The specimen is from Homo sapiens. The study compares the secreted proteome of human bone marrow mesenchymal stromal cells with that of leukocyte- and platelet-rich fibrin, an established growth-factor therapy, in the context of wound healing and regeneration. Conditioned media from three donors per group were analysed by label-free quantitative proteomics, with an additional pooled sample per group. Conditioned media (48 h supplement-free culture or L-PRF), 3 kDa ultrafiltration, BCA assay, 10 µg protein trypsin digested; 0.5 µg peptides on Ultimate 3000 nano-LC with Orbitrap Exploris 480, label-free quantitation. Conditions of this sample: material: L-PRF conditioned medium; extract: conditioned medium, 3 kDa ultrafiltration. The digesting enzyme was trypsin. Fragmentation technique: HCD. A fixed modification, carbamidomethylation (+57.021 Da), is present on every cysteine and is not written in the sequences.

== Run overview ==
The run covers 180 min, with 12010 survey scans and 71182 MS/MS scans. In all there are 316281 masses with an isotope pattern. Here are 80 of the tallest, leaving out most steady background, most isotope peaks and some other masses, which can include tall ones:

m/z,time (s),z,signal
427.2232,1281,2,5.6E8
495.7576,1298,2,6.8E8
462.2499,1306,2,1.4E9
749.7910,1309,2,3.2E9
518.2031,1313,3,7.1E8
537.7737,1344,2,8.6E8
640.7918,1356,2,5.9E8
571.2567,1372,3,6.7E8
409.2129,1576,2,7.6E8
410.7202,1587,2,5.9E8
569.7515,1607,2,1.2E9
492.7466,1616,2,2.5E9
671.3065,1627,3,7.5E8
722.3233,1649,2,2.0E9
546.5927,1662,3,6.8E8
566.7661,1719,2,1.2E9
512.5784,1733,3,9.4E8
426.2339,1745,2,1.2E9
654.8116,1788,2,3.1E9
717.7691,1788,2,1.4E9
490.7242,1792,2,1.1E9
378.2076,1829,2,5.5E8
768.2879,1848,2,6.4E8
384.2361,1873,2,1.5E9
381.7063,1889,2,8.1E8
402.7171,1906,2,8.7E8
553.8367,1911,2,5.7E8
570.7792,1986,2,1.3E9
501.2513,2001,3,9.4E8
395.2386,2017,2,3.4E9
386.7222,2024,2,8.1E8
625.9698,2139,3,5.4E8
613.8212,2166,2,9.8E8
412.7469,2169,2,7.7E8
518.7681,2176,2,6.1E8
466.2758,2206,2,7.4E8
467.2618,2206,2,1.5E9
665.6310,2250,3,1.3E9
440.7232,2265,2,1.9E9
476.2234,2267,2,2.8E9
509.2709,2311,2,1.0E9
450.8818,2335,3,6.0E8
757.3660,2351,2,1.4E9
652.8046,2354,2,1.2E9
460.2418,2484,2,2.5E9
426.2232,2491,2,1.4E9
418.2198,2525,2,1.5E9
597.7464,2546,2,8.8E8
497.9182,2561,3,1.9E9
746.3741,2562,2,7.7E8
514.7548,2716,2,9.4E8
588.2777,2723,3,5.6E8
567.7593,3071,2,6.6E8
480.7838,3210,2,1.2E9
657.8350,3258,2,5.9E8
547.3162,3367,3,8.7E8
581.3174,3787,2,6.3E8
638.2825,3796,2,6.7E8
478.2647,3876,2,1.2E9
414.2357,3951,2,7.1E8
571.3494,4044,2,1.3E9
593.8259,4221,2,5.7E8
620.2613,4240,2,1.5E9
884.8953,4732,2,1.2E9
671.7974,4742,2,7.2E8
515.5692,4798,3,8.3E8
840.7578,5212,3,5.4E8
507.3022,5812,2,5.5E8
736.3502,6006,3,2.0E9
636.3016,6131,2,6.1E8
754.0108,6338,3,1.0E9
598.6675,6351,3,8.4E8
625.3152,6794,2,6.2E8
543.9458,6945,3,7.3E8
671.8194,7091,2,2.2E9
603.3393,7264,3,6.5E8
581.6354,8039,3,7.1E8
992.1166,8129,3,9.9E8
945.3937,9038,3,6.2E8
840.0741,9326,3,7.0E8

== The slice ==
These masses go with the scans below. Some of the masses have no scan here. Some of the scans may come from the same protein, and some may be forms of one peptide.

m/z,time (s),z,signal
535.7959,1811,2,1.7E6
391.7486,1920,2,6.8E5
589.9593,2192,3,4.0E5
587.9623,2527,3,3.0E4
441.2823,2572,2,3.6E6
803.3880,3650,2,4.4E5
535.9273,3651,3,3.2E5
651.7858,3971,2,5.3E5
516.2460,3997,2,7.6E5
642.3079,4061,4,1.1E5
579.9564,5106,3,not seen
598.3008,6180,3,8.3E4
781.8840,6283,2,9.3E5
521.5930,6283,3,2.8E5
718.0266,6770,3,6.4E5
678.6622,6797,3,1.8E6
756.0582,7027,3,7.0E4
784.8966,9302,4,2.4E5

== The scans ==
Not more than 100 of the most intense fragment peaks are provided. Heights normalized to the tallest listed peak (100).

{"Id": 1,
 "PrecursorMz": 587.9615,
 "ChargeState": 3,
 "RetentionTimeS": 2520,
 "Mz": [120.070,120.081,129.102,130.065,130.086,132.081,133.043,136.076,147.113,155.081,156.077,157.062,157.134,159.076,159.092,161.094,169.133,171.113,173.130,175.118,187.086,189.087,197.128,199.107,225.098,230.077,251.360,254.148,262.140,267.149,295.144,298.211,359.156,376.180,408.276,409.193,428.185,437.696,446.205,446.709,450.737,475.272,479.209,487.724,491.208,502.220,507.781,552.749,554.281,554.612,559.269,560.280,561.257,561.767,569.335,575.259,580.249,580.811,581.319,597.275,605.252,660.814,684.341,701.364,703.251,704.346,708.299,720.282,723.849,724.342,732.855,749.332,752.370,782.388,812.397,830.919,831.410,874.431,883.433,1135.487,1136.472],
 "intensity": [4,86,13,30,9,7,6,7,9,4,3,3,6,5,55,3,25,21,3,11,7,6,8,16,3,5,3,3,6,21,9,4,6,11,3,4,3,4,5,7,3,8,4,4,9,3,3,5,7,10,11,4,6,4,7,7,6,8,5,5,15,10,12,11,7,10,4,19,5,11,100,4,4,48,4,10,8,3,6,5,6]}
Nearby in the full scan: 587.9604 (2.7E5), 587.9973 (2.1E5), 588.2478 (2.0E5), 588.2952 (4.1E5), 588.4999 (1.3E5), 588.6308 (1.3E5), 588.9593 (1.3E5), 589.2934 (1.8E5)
Interpreted peaks: 120.081 (immonium F) | 133.043 (immonium C(cam)) | 169.133 (int PV-28) | 171.113 (a2) | 175.118 (y1) | 197.128 (int PV) | 199.107 (b2) | 254.148 (int PVG) | 450.737 (y8^2+) | 475.272 (y4) | 554.281 (y15^3+) | 554.612 (y15^3+ isotope) | 580.811 (y10^2+) | 660.814 (y11^2+) | 684.341 (y6-17) | 701.364 (y6) | 704.346 (y12^2+) | 723.849 (y13-18^2+) | 724.342 (y13-17^2+) | 732.855 (y13^2+) | 749.332 (b7) | 782.388 (y14^2+) | 812.397 (y7-17) | 830.919 (y15^2+) | 883.433 (y8-17)
Suggested sequence: TPVGSCFLAQPESGRR [very high, 99%]
From: Integrin alpha-IIb (ITGA2B, P08514)

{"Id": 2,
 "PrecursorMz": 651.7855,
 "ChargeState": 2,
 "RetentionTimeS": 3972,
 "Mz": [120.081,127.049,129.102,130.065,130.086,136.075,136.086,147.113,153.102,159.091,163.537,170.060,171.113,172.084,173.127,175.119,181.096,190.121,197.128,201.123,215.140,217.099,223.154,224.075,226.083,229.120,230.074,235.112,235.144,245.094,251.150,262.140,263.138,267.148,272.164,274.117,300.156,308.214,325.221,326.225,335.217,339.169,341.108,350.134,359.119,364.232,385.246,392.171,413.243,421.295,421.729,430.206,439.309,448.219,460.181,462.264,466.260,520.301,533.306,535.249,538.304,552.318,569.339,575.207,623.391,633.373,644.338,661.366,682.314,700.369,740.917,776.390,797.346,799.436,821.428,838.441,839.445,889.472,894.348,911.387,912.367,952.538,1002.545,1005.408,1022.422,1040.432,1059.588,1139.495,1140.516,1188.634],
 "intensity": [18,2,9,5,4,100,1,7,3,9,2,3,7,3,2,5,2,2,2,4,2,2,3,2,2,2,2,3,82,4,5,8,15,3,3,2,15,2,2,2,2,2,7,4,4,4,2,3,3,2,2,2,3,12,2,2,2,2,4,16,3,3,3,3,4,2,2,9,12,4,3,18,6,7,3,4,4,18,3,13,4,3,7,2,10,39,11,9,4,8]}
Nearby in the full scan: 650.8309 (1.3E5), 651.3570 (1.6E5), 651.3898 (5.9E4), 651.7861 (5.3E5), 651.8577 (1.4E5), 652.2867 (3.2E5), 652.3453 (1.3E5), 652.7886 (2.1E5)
Interpreted peaks: 120.081 (immonium F) | 129.102 (y1-18) | 130.086 (y1-17) | 136.075 (immonium Y) | 147.113 (y1) | 159.091 (immonium W) | 201.123 (int VE-28) | 229.120 (int VE) | 235.144 (a2) | 262.140 (y2) | 263.138 (b2) | 274.117 (int SW) | 341.108 (int END-18) | 350.134 (int DFS) | 359.119 (int END) | 430.206 (y3-18) | 448.219 (y3) | 535.249 (y4) | 682.314 (y5) | 797.346 (y6) | 911.387 (y7) | 1022.422 (y8-18) | 1040.432 (y8) | 1139.495 (y9)
Suggested sequence: YVENDFSWDK [very high, 99%]
From: Integrin alpha-IIb (ITGA2B, P08514)

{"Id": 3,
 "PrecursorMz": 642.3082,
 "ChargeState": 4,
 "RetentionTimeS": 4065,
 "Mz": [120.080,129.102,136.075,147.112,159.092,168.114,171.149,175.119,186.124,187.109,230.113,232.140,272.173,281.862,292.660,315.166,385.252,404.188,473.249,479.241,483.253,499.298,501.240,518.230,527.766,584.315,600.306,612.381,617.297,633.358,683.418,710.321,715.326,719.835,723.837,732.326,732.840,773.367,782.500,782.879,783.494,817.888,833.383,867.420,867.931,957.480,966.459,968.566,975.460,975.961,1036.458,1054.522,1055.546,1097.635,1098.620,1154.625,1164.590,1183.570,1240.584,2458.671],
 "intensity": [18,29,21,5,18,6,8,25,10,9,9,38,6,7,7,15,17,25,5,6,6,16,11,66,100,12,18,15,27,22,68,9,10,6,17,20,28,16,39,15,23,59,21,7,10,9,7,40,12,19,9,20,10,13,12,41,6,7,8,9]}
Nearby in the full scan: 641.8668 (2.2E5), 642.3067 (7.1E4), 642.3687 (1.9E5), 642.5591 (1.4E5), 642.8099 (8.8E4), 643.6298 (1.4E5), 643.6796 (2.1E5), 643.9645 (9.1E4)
Interpreted peaks: 120.080 (immonium F) | 136.075 (immonium Y) | 175.119 (y1) | 232.140 (y2) | 292.660 (b5^2+) | 404.188 (y4) | 518.230 (y5) | 584.315 (b5) | 617.297 (y6) | 723.837 (b13-18^2+) | 732.326 (y7) | 732.840 (b13^2+) | 773.367 (b14-18^2+) | 817.888 (b15^2+) | 833.383 (y8) | 867.420 (b16^2+) | 966.459 (b18-18^2+) | 975.460 (b18^2+) | 975.961 (b18^2+ isotope) | 1183.570 (b10) | 1240.584 (b11)
Suggested sequence: LRGEQMASYFGHSVAVTDVNGDGR [very high, 99%]
From: Integrin alpha-IIb (ITGA2B, P08514)
Probably co-isolated: KGEWVALNPLR, charge 2, m/z 641.87; its peaks: 186.124 (b2) | 315.166 (b3) | 385.252 (y3) | 499.298 (y4) | 612.381 (y5) | 683.418 (y6) | 968.566 (y8) | 1154.625 (y10)

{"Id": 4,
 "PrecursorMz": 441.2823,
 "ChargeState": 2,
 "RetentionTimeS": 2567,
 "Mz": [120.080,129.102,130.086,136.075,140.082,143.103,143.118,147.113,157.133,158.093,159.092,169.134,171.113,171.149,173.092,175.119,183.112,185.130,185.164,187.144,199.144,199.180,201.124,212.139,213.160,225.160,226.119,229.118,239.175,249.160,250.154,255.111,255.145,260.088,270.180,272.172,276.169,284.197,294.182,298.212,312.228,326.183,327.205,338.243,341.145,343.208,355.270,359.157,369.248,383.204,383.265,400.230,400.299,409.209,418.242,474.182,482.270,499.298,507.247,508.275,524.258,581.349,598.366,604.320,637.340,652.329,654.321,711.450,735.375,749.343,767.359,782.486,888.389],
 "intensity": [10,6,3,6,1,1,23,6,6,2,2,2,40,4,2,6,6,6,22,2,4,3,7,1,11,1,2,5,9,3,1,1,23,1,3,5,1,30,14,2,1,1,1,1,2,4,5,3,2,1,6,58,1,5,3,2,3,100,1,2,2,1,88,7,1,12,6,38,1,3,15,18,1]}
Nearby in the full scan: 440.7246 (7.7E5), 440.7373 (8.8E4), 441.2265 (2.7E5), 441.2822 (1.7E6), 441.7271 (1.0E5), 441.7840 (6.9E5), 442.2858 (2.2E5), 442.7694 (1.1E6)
Interpreted peaks: 143.118 (a2) | 157.133 (int AI-28) | 158.093 (y1-17) | 171.113 (b2) | 171.149 (int VV-28) | 175.119 (y1) | 185.130 (int AI) | 185.164 (int IV-28) | 199.144 (int VV) | 213.160 (int IV) | 226.119 (int GAP) | 250.154 (y5^2+) | 255.145 (y2-17) | 272.172 (y2) | 284.197 (b3) | 312.228 (int IVV) | 326.183 (y3-17) | 327.205 (int VVGA) | 343.208 (y3) | 355.270 (a4) | 369.248 (int IVVG) | 383.204 (y4-17) | 383.265 (b4) | 400.230 (y4) | 482.270 (y5-17) | 499.298 (y5) | 598.366 (y6) | 711.450 (y7) | 782.486 (y8)
Suggested sequence: VAIVVGAPR [very high, 99%]
From: Integrin alpha-IIb (ITGA2B, P08514)

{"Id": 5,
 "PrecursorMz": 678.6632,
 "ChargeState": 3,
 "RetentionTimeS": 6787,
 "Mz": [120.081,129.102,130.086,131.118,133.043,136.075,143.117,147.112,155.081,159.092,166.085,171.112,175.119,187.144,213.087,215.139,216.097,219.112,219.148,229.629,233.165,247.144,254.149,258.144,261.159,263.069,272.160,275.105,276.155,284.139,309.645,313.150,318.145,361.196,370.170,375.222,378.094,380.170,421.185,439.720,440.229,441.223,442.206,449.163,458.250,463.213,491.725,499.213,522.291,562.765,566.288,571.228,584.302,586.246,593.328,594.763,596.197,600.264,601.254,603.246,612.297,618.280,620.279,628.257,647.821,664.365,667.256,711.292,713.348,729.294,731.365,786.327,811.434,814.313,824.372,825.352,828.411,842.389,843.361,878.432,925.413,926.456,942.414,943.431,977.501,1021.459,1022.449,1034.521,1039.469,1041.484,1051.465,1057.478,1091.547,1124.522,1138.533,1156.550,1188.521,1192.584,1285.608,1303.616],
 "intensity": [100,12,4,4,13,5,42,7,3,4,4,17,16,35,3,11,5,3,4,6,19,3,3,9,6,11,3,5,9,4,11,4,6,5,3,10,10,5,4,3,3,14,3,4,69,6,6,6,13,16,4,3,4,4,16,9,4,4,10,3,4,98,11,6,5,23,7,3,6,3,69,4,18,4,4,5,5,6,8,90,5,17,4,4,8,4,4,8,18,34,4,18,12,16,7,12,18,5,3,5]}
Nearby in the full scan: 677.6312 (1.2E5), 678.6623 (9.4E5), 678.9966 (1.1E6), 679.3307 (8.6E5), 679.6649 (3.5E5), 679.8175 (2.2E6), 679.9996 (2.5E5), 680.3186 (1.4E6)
Interpreted peaks: 120.081 (immonium F) | 133.043 (immonium C(cam)) | 143.117 (int LG-28) | 155.081 (int GP) | 159.092 (immonium W) | 171.112 (int LG) | 175.119 (y1) | 187.144 (a2) | 215.139 (b2) | 216.097 (int SQ) | 219.148 (int VF-28) | 229.629 (y3^2+) | 233.165 (int FL-28) | 247.144 (int VF) | 254.149 (b3-18) | 261.159 (int FL) | 272.160 (b3) | 284.139 (int PW) | 309.645 (y4^2+) | 313.150 (int PSQ) | 361.196 (y2) | 370.170 (int GPSQ) | 439.720 (y6^2+) | 441.223 (y3-17) | 458.250 (y3) | 566.288 (b6-18) | 584.302 (b6) | 601.254 (y4-17) | 618.280 (y4) | 713.348 (b7) | 731.365 (y5) | 824.372 (b8-18) | 842.389 (b8) | 878.432 (y6) | 943.431 (b9) | 977.501 (y7) | 1034.521 (y8) | 1039.469 (b11-18) | 1057.478 (b11) | 1091.547 (y9) | 1138.533 (b12-18) | 1156.550 (b12) | 1192.584 (y10) | 1285.608 (b13-18) | 1303.616 (b13)
Suggested sequence: TLGPSQEETGGVFLCPWR [very high, 99%]
From: Integrin alpha-IIb (ITGA2B, P08514)

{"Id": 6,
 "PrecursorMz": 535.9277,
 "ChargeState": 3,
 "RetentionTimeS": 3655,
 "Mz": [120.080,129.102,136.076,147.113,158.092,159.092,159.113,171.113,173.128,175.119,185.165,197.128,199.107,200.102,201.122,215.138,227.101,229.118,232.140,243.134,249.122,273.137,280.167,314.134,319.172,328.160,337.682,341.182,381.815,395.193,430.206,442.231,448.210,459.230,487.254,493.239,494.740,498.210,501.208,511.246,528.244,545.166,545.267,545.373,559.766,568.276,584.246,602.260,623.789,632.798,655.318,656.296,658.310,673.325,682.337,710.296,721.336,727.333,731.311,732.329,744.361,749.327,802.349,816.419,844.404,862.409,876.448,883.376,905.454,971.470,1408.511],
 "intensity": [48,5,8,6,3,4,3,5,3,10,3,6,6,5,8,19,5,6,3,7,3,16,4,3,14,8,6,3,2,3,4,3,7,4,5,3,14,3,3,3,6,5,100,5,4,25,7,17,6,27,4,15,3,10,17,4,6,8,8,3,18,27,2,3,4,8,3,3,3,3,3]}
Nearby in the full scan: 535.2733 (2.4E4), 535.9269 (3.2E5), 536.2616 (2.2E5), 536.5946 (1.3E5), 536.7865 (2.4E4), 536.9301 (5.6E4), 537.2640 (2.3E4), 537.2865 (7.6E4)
Against scan 1, the neutral mass is about 156.10 Da lighter. Shared peaks include scan 1's b2, b7 and y1. Moved by the same mass: that scan's y4 to 319.172 (y3 here), y6 to 545.267 (y5 here).
Interpreted peaks: 120.080 (immonium F) | 158.092 (y1-17) | 171.113 (a2) | 175.119 (y1) | 197.128 (int PV) | 199.107 (b2) | 200.102 (int AQ) | 227.101 (int PE) | 232.140 (y2) | 273.137 (y5^2+) | 280.167 (b3-18) | 314.134 (int PES) | 319.172 (y3) | 328.160 (y6-18^2+) | 341.182 (int PVGS) | 430.206 (y4-18) | 442.231 (b5) | 448.210 (y4) | 501.208 (int PVGSC) | 528.244 (y5-17) | 545.267 (y5) | 584.246 (b6-18) | 602.260 (b6) | 655.318 (y6-18) | 656.296 (y6-17) | 673.325 (y6) | 721.336 (a7) | 727.333 (y7-17) | 731.311 (b7-18) | 744.361 (y7) | 749.327 (b7) | 844.404 (b8-18) | 862.409 (b8)
Suggested sequence: TPVGSCFLAQPESGR [very high, 99%]
From: Integrin alpha-IIb (ITGA2B, P08514)

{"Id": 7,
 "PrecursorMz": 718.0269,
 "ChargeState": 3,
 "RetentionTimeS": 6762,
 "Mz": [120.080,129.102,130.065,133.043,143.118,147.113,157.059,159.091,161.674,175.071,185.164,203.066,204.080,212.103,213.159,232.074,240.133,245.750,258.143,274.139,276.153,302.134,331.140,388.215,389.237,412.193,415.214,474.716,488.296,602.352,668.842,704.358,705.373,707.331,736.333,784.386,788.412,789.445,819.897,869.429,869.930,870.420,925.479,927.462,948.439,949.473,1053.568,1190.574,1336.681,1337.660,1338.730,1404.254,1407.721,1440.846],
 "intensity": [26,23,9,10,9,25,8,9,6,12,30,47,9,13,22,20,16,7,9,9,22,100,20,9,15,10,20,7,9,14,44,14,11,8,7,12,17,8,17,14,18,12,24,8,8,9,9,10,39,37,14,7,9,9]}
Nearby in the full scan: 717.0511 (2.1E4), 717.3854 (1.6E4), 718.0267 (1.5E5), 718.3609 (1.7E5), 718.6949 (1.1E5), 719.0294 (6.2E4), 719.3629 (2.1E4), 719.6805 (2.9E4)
Interpreted peaks: 129.102 (y1-18) | 133.043 (immonium C(cam)) | 147.113 (y1) | 159.091 (immonium W) | 175.071 (a2) | 185.164 (int VI-28) | 203.066 (b2) | 204.080 (int AC-28) | 213.159 (int VI) | 232.074 (int AC) | 258.143 (y2-18) | 274.139 (a3) | 276.153 (y2) | 302.134 (b3) | 389.237 (y3) | 415.214 (b4) | 602.352 (y5) | 668.842 (y10^2+) | 704.358 (y11^2+) | 784.386 (y12^2+) | 819.897 (y13^2+) | 869.429 (y14^2+) | 869.930 (y14^2+ isotope) | 925.479 (y7) | 1053.568 (y8) | 1336.681 (y10) | 1407.721 (y11)
Suggested sequence: SDVIVACAPWQHWNVLEK [very high, 99%]
From: Integrin alpha-IIb (ITGA2B, P08514)

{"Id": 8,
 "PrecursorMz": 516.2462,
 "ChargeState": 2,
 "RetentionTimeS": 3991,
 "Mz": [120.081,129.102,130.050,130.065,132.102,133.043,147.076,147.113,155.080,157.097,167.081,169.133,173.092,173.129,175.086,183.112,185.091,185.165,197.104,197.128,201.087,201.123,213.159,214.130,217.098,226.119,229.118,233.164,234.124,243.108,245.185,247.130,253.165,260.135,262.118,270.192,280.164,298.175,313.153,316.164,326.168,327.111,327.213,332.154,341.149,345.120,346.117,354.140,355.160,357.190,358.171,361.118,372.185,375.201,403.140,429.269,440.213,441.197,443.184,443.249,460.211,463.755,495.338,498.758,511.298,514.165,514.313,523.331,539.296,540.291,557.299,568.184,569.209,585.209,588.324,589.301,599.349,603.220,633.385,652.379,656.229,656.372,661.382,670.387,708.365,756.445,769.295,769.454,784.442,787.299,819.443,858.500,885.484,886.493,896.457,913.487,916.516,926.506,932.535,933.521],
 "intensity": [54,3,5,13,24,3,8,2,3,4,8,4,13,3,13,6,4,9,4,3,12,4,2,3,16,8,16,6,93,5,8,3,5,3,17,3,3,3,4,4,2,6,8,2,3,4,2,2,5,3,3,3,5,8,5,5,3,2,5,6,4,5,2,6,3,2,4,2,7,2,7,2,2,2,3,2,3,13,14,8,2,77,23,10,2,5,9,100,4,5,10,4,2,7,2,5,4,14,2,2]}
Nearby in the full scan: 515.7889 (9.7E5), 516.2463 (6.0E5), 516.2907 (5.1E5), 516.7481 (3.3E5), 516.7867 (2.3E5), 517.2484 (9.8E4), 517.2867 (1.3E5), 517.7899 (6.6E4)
Interpreted peaks: 132.102 (y1) | 133.043 (immonium C(cam)) | 173.092 (a2) | 201.087 (b2) | 245.185 (y2) | 429.269 (y4) | 443.184 (b5) | 585.209 (b6-18) | 589.301 (y5) | 603.220 (b6) | 769.295 (b8-18) | 787.299 (b8)
Suggested sequence: AEGGQCPSLL [moderate, 65%]; alternatively something else [very low, 35%]
From: Integrin alpha-IIb (ITGA2B, P08514), if the peptide is right

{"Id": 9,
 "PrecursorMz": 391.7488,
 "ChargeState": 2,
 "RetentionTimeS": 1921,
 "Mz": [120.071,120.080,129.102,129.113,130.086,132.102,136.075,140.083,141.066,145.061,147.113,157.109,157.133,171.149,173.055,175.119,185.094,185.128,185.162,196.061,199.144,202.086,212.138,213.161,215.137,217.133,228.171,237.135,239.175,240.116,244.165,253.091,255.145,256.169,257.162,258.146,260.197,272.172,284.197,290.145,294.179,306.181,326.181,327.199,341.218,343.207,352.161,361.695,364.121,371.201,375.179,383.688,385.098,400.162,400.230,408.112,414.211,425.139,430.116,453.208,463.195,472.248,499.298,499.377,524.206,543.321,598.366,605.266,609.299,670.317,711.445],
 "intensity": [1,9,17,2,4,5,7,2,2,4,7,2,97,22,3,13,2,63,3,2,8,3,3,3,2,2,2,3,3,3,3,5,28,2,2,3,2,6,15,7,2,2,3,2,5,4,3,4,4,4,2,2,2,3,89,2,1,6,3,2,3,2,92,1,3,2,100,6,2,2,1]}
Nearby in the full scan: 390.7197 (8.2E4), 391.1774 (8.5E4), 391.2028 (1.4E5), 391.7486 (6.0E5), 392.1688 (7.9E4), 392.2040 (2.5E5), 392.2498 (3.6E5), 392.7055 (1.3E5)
Against scan 4, the neutral mass is about 99.07 Da lighter. The peaks in common include that scan's y1, y2, y3, y4, y5, y6 and y7. Shifted by that mass: that scan's b3 to 185.128 (b2 here), b4 to 284.197 (b3 here).
Interpreted peaks: 129.113 (immonium R) | 157.109 (y1-18) | 157.133 (a2) | 171.149 (int VV-28) | 175.119 (y1) | 185.128 (b2) | 199.144 (int VV) | 213.161 (int IV) | 255.145 (y2-17) | 272.172 (y2) | 284.197 (b3) | 326.181 (y3-17) | 327.199 (int VVGA) | 343.207 (y3) | 400.230 (y4) | 499.298 (y5) | 598.366 (y6) | 711.445 (y7)
Suggested sequence: AIVVGAPR [very high, 99%]
From: Integrin alpha-IIb (ITGA2B, P08514)

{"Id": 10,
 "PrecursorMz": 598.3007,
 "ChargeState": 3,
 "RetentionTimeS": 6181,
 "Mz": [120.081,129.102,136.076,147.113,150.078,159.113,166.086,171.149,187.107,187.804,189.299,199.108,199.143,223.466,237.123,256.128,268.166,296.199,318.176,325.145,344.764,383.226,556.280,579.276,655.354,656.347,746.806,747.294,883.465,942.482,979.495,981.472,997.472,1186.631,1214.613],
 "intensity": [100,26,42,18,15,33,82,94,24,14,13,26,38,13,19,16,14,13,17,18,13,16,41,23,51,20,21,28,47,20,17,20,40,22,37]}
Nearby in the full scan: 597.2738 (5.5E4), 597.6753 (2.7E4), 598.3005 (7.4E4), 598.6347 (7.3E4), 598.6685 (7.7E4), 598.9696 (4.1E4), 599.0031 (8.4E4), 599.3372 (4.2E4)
Interpreted peaks: 120.081 (immonium F) | 166.086 (y1) | 199.108 (int PT) | 237.123 (y2) | 256.128 (int PTG) | 556.280 (b5) | 579.276 (y6) | 655.354 (b6) | 656.347 (b12^2+) | 883.465 (b8) | 1214.613 (b11)
Suggested sequence: SRPSQVLDSPFPTGSAF [high, 90%]
From: Integrin alpha-IIb (ITGA2B, P08514)

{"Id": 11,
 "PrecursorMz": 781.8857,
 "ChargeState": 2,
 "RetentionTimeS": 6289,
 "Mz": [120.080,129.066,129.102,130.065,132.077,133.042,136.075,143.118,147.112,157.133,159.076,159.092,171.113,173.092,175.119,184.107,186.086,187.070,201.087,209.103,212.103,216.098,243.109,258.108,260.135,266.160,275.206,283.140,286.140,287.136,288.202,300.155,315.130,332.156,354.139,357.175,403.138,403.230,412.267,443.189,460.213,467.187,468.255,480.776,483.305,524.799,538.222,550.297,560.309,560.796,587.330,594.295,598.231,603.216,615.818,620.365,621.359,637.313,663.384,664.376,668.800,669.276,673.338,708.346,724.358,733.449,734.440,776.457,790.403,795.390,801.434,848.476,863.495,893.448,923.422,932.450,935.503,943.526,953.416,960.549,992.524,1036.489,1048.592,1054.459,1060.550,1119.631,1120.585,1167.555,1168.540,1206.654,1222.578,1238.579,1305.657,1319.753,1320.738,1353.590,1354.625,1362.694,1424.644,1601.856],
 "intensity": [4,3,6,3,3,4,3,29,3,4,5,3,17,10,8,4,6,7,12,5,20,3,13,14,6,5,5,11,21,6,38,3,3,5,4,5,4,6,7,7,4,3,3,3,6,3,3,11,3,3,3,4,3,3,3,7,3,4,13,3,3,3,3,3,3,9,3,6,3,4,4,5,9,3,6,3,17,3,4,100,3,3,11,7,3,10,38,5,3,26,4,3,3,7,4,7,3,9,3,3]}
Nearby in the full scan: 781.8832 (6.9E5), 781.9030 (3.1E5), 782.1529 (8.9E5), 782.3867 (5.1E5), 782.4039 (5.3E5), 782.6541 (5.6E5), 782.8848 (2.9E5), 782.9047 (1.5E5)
Interpreted peaks: 120.080 (immonium F) | 133.042 (immonium C(cam)) | 159.076 (int EG-28) | 173.092 (a2) | 175.119 (y1) | 186.086 (int GQ) | 187.070 (int EG) | 201.087 (b2) | 243.109 (int GGQ) | 258.108 (b3) | 287.136 (a4) | 288.202 (y2) | 315.130 (b4) | 403.138 (int GGQC) | 403.230 (y3) | 443.189 (b5) | 480.776 (y8^2+) | 550.297 (y4) | 560.796 (y9^2+) | 603.216 (b6) | 615.818 (y10-18^2+) | 663.384 (y5) | 673.338 (y12-17^2+) | 776.457 (y6) | 863.495 (y7) | 943.526 (y8-17) | 960.549 (y8) | 1120.585 (y9) | 1305.657 (y11) | 1362.694 (y12)
Suggested sequence: AEGGQCPSLLFDLR [very high, 99%]
From: Integrin alpha-IIb (ITGA2B, P08514)

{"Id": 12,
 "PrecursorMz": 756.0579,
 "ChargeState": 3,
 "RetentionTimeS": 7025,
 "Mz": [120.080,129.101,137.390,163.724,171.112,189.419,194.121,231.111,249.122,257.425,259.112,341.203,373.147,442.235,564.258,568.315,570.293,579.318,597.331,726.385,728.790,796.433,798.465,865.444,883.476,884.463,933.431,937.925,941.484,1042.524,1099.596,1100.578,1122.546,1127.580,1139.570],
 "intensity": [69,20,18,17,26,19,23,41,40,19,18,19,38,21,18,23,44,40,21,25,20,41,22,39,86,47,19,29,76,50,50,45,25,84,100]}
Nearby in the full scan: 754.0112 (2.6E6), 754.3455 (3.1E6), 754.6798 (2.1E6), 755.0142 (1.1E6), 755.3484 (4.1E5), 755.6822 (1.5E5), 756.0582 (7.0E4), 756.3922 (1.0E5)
Interpreted peaks: 120.080 (immonium F) | 341.203 (b6^2+) | 442.235 (b8^2+) | 568.315 (b5) | 570.293 (y11^2+) | 579.318 (y5) | 726.385 (y6) | 796.433 (b7) | 865.444 (b8-18) | 883.476 (b8) | 884.463 (y8) | 941.484 (y9) | 1042.524 (y10) | 1122.546 (y11-17) | 1127.580 (b10) | 1139.570 (y11)
Suggested sequence: RPSQVLDSPFPTGSAFGFSLR [very high, 99%]
From: Integrin alpha-IIb (ITGA2B, P08514)

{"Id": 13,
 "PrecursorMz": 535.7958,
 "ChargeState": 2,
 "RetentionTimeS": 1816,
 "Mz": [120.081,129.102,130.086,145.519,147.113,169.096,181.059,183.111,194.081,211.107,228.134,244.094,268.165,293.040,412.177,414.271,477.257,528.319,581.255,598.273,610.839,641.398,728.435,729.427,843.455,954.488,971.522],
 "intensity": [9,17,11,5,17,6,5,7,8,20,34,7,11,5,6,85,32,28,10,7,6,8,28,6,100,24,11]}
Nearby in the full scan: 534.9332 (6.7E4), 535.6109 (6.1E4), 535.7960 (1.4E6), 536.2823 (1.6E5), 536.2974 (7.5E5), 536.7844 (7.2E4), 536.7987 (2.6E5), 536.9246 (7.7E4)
Interpreted peaks: 129.102 (y1-18) | 130.086 (y1-17) | 147.113 (y1) | 169.096 (int PA) | 211.107 (b2-17) | 228.134 (b2) | 244.094 (int QD) | 268.165 (int PAV) | 412.177 (b4-18) | 414.271 (y4) | 477.257 (y9-18^2+) | 528.319 (y5) | 641.398 (y6) | 728.435 (y7) | 843.455 (y8) | 954.488 (y9-17) | 971.522 (y9)
Suggested sequence: VQDSLNPAVK [very high, 99%]
From: Integrin alpha-IIb (ITGA2B, P08514)

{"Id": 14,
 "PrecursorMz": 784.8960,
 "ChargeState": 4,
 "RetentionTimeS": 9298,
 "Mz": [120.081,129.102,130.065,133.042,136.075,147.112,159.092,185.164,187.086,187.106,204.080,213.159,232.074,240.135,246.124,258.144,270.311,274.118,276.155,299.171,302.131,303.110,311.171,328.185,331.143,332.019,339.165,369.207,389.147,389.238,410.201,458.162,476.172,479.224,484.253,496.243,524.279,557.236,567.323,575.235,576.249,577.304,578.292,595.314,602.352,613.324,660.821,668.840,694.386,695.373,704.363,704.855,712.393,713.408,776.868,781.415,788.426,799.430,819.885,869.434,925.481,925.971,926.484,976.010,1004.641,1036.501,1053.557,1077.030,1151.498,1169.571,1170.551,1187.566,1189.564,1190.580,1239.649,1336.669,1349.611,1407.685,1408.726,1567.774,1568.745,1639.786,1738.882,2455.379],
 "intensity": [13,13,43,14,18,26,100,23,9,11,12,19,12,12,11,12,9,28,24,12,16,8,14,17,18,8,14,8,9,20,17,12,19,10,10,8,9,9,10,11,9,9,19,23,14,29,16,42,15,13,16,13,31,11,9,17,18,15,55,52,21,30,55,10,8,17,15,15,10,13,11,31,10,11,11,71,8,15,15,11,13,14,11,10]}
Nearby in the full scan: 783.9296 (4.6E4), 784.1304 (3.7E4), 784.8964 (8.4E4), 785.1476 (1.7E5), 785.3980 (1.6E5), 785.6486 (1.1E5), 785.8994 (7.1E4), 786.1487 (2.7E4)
Compared with scan 7, this peptide measures about 984.50 Da heavier. The peaks in common include scan 7's y5, y7, y8, y10, y10^2+, y11^2+, y13^2+ and y14^2+. Moved by the same mass: scan 7's b2 to 1187.566 (b12 here).
Interpreted peaks: 129.102 (y1-18) | 133.042 (immonium C(cam)) | 147.112 (y1) | 159.092 (immonium W) | 185.164 (int VI-28) | 187.106 (int SV) | 204.080 (int AC-28) | 213.159 (int VI) | 232.074 (int AC) | 246.124 (int SW-28) | 258.144 (y2-18) | 274.118 (int SW) | 276.155 (y2) | 299.171 (b3) | 302.131 (int SDV) | 303.110 (int ACA) | 328.185 (int DVI) | 331.143 (int VAC) | 339.165 (b4-17) | 389.147 (int WSD) | 389.238 (y3) | 410.201 (b5-17) | 496.243 (b6-18) | 595.314 (b7-18) | 602.352 (y5) | 613.324 (b7) | 668.840 (y10^2+) | 694.386 (b8-18) | 695.373 (b8-17) | 704.363 (y11^2+) | 712.393 (b8) | 781.415 (b9-18) | 788.426 (y6) | 799.430 (b9) | 819.885 (y13^2+) | 869.434 (y14^2+) | 925.481 (y7) | 925.971 (y15^2+) | 1036.501 (y8-17) | 1053.557 (y8) | 1169.571 (y19^2+) | 1170.551 (b12-17) | 1187.566 (b12) | 1239.649 (y9) | 1336.669 (y10) | 1567.774 (y12)
Suggested sequence: QGLGASVVSWSDVIVACAPWQHWNVLEK [very high, 99%]
From: Integrin alpha-IIb (ITGA2B, P08514)

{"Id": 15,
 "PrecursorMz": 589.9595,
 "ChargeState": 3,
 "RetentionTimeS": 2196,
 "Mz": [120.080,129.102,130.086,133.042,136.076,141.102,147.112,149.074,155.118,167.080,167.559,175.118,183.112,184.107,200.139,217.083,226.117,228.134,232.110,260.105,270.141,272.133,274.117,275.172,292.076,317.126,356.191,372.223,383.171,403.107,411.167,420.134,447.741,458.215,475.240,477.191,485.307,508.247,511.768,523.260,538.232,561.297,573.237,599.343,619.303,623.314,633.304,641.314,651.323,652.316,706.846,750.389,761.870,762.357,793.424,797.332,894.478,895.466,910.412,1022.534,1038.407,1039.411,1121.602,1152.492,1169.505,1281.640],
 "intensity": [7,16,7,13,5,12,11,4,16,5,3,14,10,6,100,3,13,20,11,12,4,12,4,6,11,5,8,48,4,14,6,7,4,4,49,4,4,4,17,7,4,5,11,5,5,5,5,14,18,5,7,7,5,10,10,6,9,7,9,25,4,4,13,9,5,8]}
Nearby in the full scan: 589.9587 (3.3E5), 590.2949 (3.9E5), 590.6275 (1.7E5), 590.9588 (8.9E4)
Interpreted peaks: 129.102 (y1-18) | 130.086 (y1-17) | 133.042 (immonium C(cam)) | 147.112 (y1) | 200.139 (a2) | 226.117 (int PQ) | 228.134 (b2) | 232.110 (int QM-28) | 260.105 (int QM) | 275.172 (y2) | 292.076 (int MC) | 317.126 (int CVG) | 356.191 (b3) | 372.223 (y3) | 420.134 (int QMC) | 447.741 (y8^2+) | 485.307 (y4) | 511.768 (y10^2+) | 561.297 (y11^2+) | 599.343 (y5) | 641.314 (y12^2+) | 706.846 (y13^2+) | 761.870 (y14-18^2+) | 762.357 (y14-17^2+) | 793.424 (y7) | 894.478 (y8) | 1022.534 (y10) | 1121.602 (y11) | 1152.492 (b11-17) | 1169.505 (b11) | 1281.640 (y12)
Suggested sequence: NIQMCVGATGHNIPQK [very high, 99%]
From: Integrin alpha-IIb (ITGA2B, P08514)

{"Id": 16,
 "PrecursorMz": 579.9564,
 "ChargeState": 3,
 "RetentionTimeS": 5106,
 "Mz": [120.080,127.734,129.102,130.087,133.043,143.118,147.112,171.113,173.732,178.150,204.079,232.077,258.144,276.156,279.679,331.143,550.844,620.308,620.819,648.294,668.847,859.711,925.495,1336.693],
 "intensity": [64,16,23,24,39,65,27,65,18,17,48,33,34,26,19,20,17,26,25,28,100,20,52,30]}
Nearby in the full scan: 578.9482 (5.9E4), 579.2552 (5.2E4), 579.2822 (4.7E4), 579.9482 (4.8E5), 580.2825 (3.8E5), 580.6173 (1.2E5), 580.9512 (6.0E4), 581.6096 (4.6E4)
Compared with scan 7, the neutral mass is about 414.21 Da lighter. The peaks in common include scan 7's y1, y2, y7, y10 and y10^2+.
Interpreted peaks: 129.102 (y1-18) | 130.087 (y1-17) | 133.043 (immonium C(cam)) | 143.118 (a2) | 147.112 (y1) | 171.113 (b2) | 204.079 (int AC-28) | 232.077 (int AC) | 258.144 (y2-18) | 276.156 (y2) | 331.143 (b3) | 620.308 (y9^2+) | 668.847 (y10^2+) | 925.495 (y7) | 1336.693 (y10)
Suggested sequence: VACAPWQHWNVLEK [very high, 99%]
From: Integrin alpha-IIb (ITGA2B, P08514)

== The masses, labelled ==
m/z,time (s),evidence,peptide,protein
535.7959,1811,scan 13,VQDSLNPAVK,ITGA2B
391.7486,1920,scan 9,AIVVGAPR,ITGA2B
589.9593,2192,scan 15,NIQMCVGATGHNIPQK,ITGA2B
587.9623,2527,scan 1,TPVGSCFLAQPESGRR,ITGA2B
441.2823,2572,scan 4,VAIVVGAPR,ITGA2B
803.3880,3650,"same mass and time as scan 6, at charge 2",TPVGSCFLAQPESGR,ITGA2B
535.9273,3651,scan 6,TPVGSCFLAQPESGR,ITGA2B
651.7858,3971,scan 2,YVENDFSWDK,ITGA2B
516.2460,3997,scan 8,AEGGQCPSLL (uncertain),"ITGA2B, if the peptide is right"
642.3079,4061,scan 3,LRGEQMASYFGHSVAVTDVNGDGR,ITGA2B
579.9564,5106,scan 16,VACAPWQHWNVLEK,ITGA2B
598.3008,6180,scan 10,SRPSQVLDSPFPTGSAF,ITGA2B
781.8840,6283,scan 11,AEGGQCPSLLFDLR,ITGA2B
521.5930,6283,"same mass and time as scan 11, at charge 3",AEGGQCPSLLFDLR,ITGA2B
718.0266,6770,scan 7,SDVIVACAPWQHWNVLEK,ITGA2B
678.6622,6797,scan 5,TLGPSQEETGGVFLCPWR,ITGA2B
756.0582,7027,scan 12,RPSQVLDSPFPTGSAFGFSLR,ITGA2B
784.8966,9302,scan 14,QGLGASVVSWSDVIVACAPWQHWNVLEK,ITGA2B

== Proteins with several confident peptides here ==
- Scans 1, 2, 3, 4, 5, 6, 7, 9, 10, 11, 12, 13, 14, 15 and 16: 15 peptides of Integrin alpha-IIb (ITGA2B, P08514). These scans cover residues 64-104, 122-149, 156-171, 186-195, 311-334, 432-453, 493-502 and 517-532 of its 1039 residues. Scan 8 may belong here too.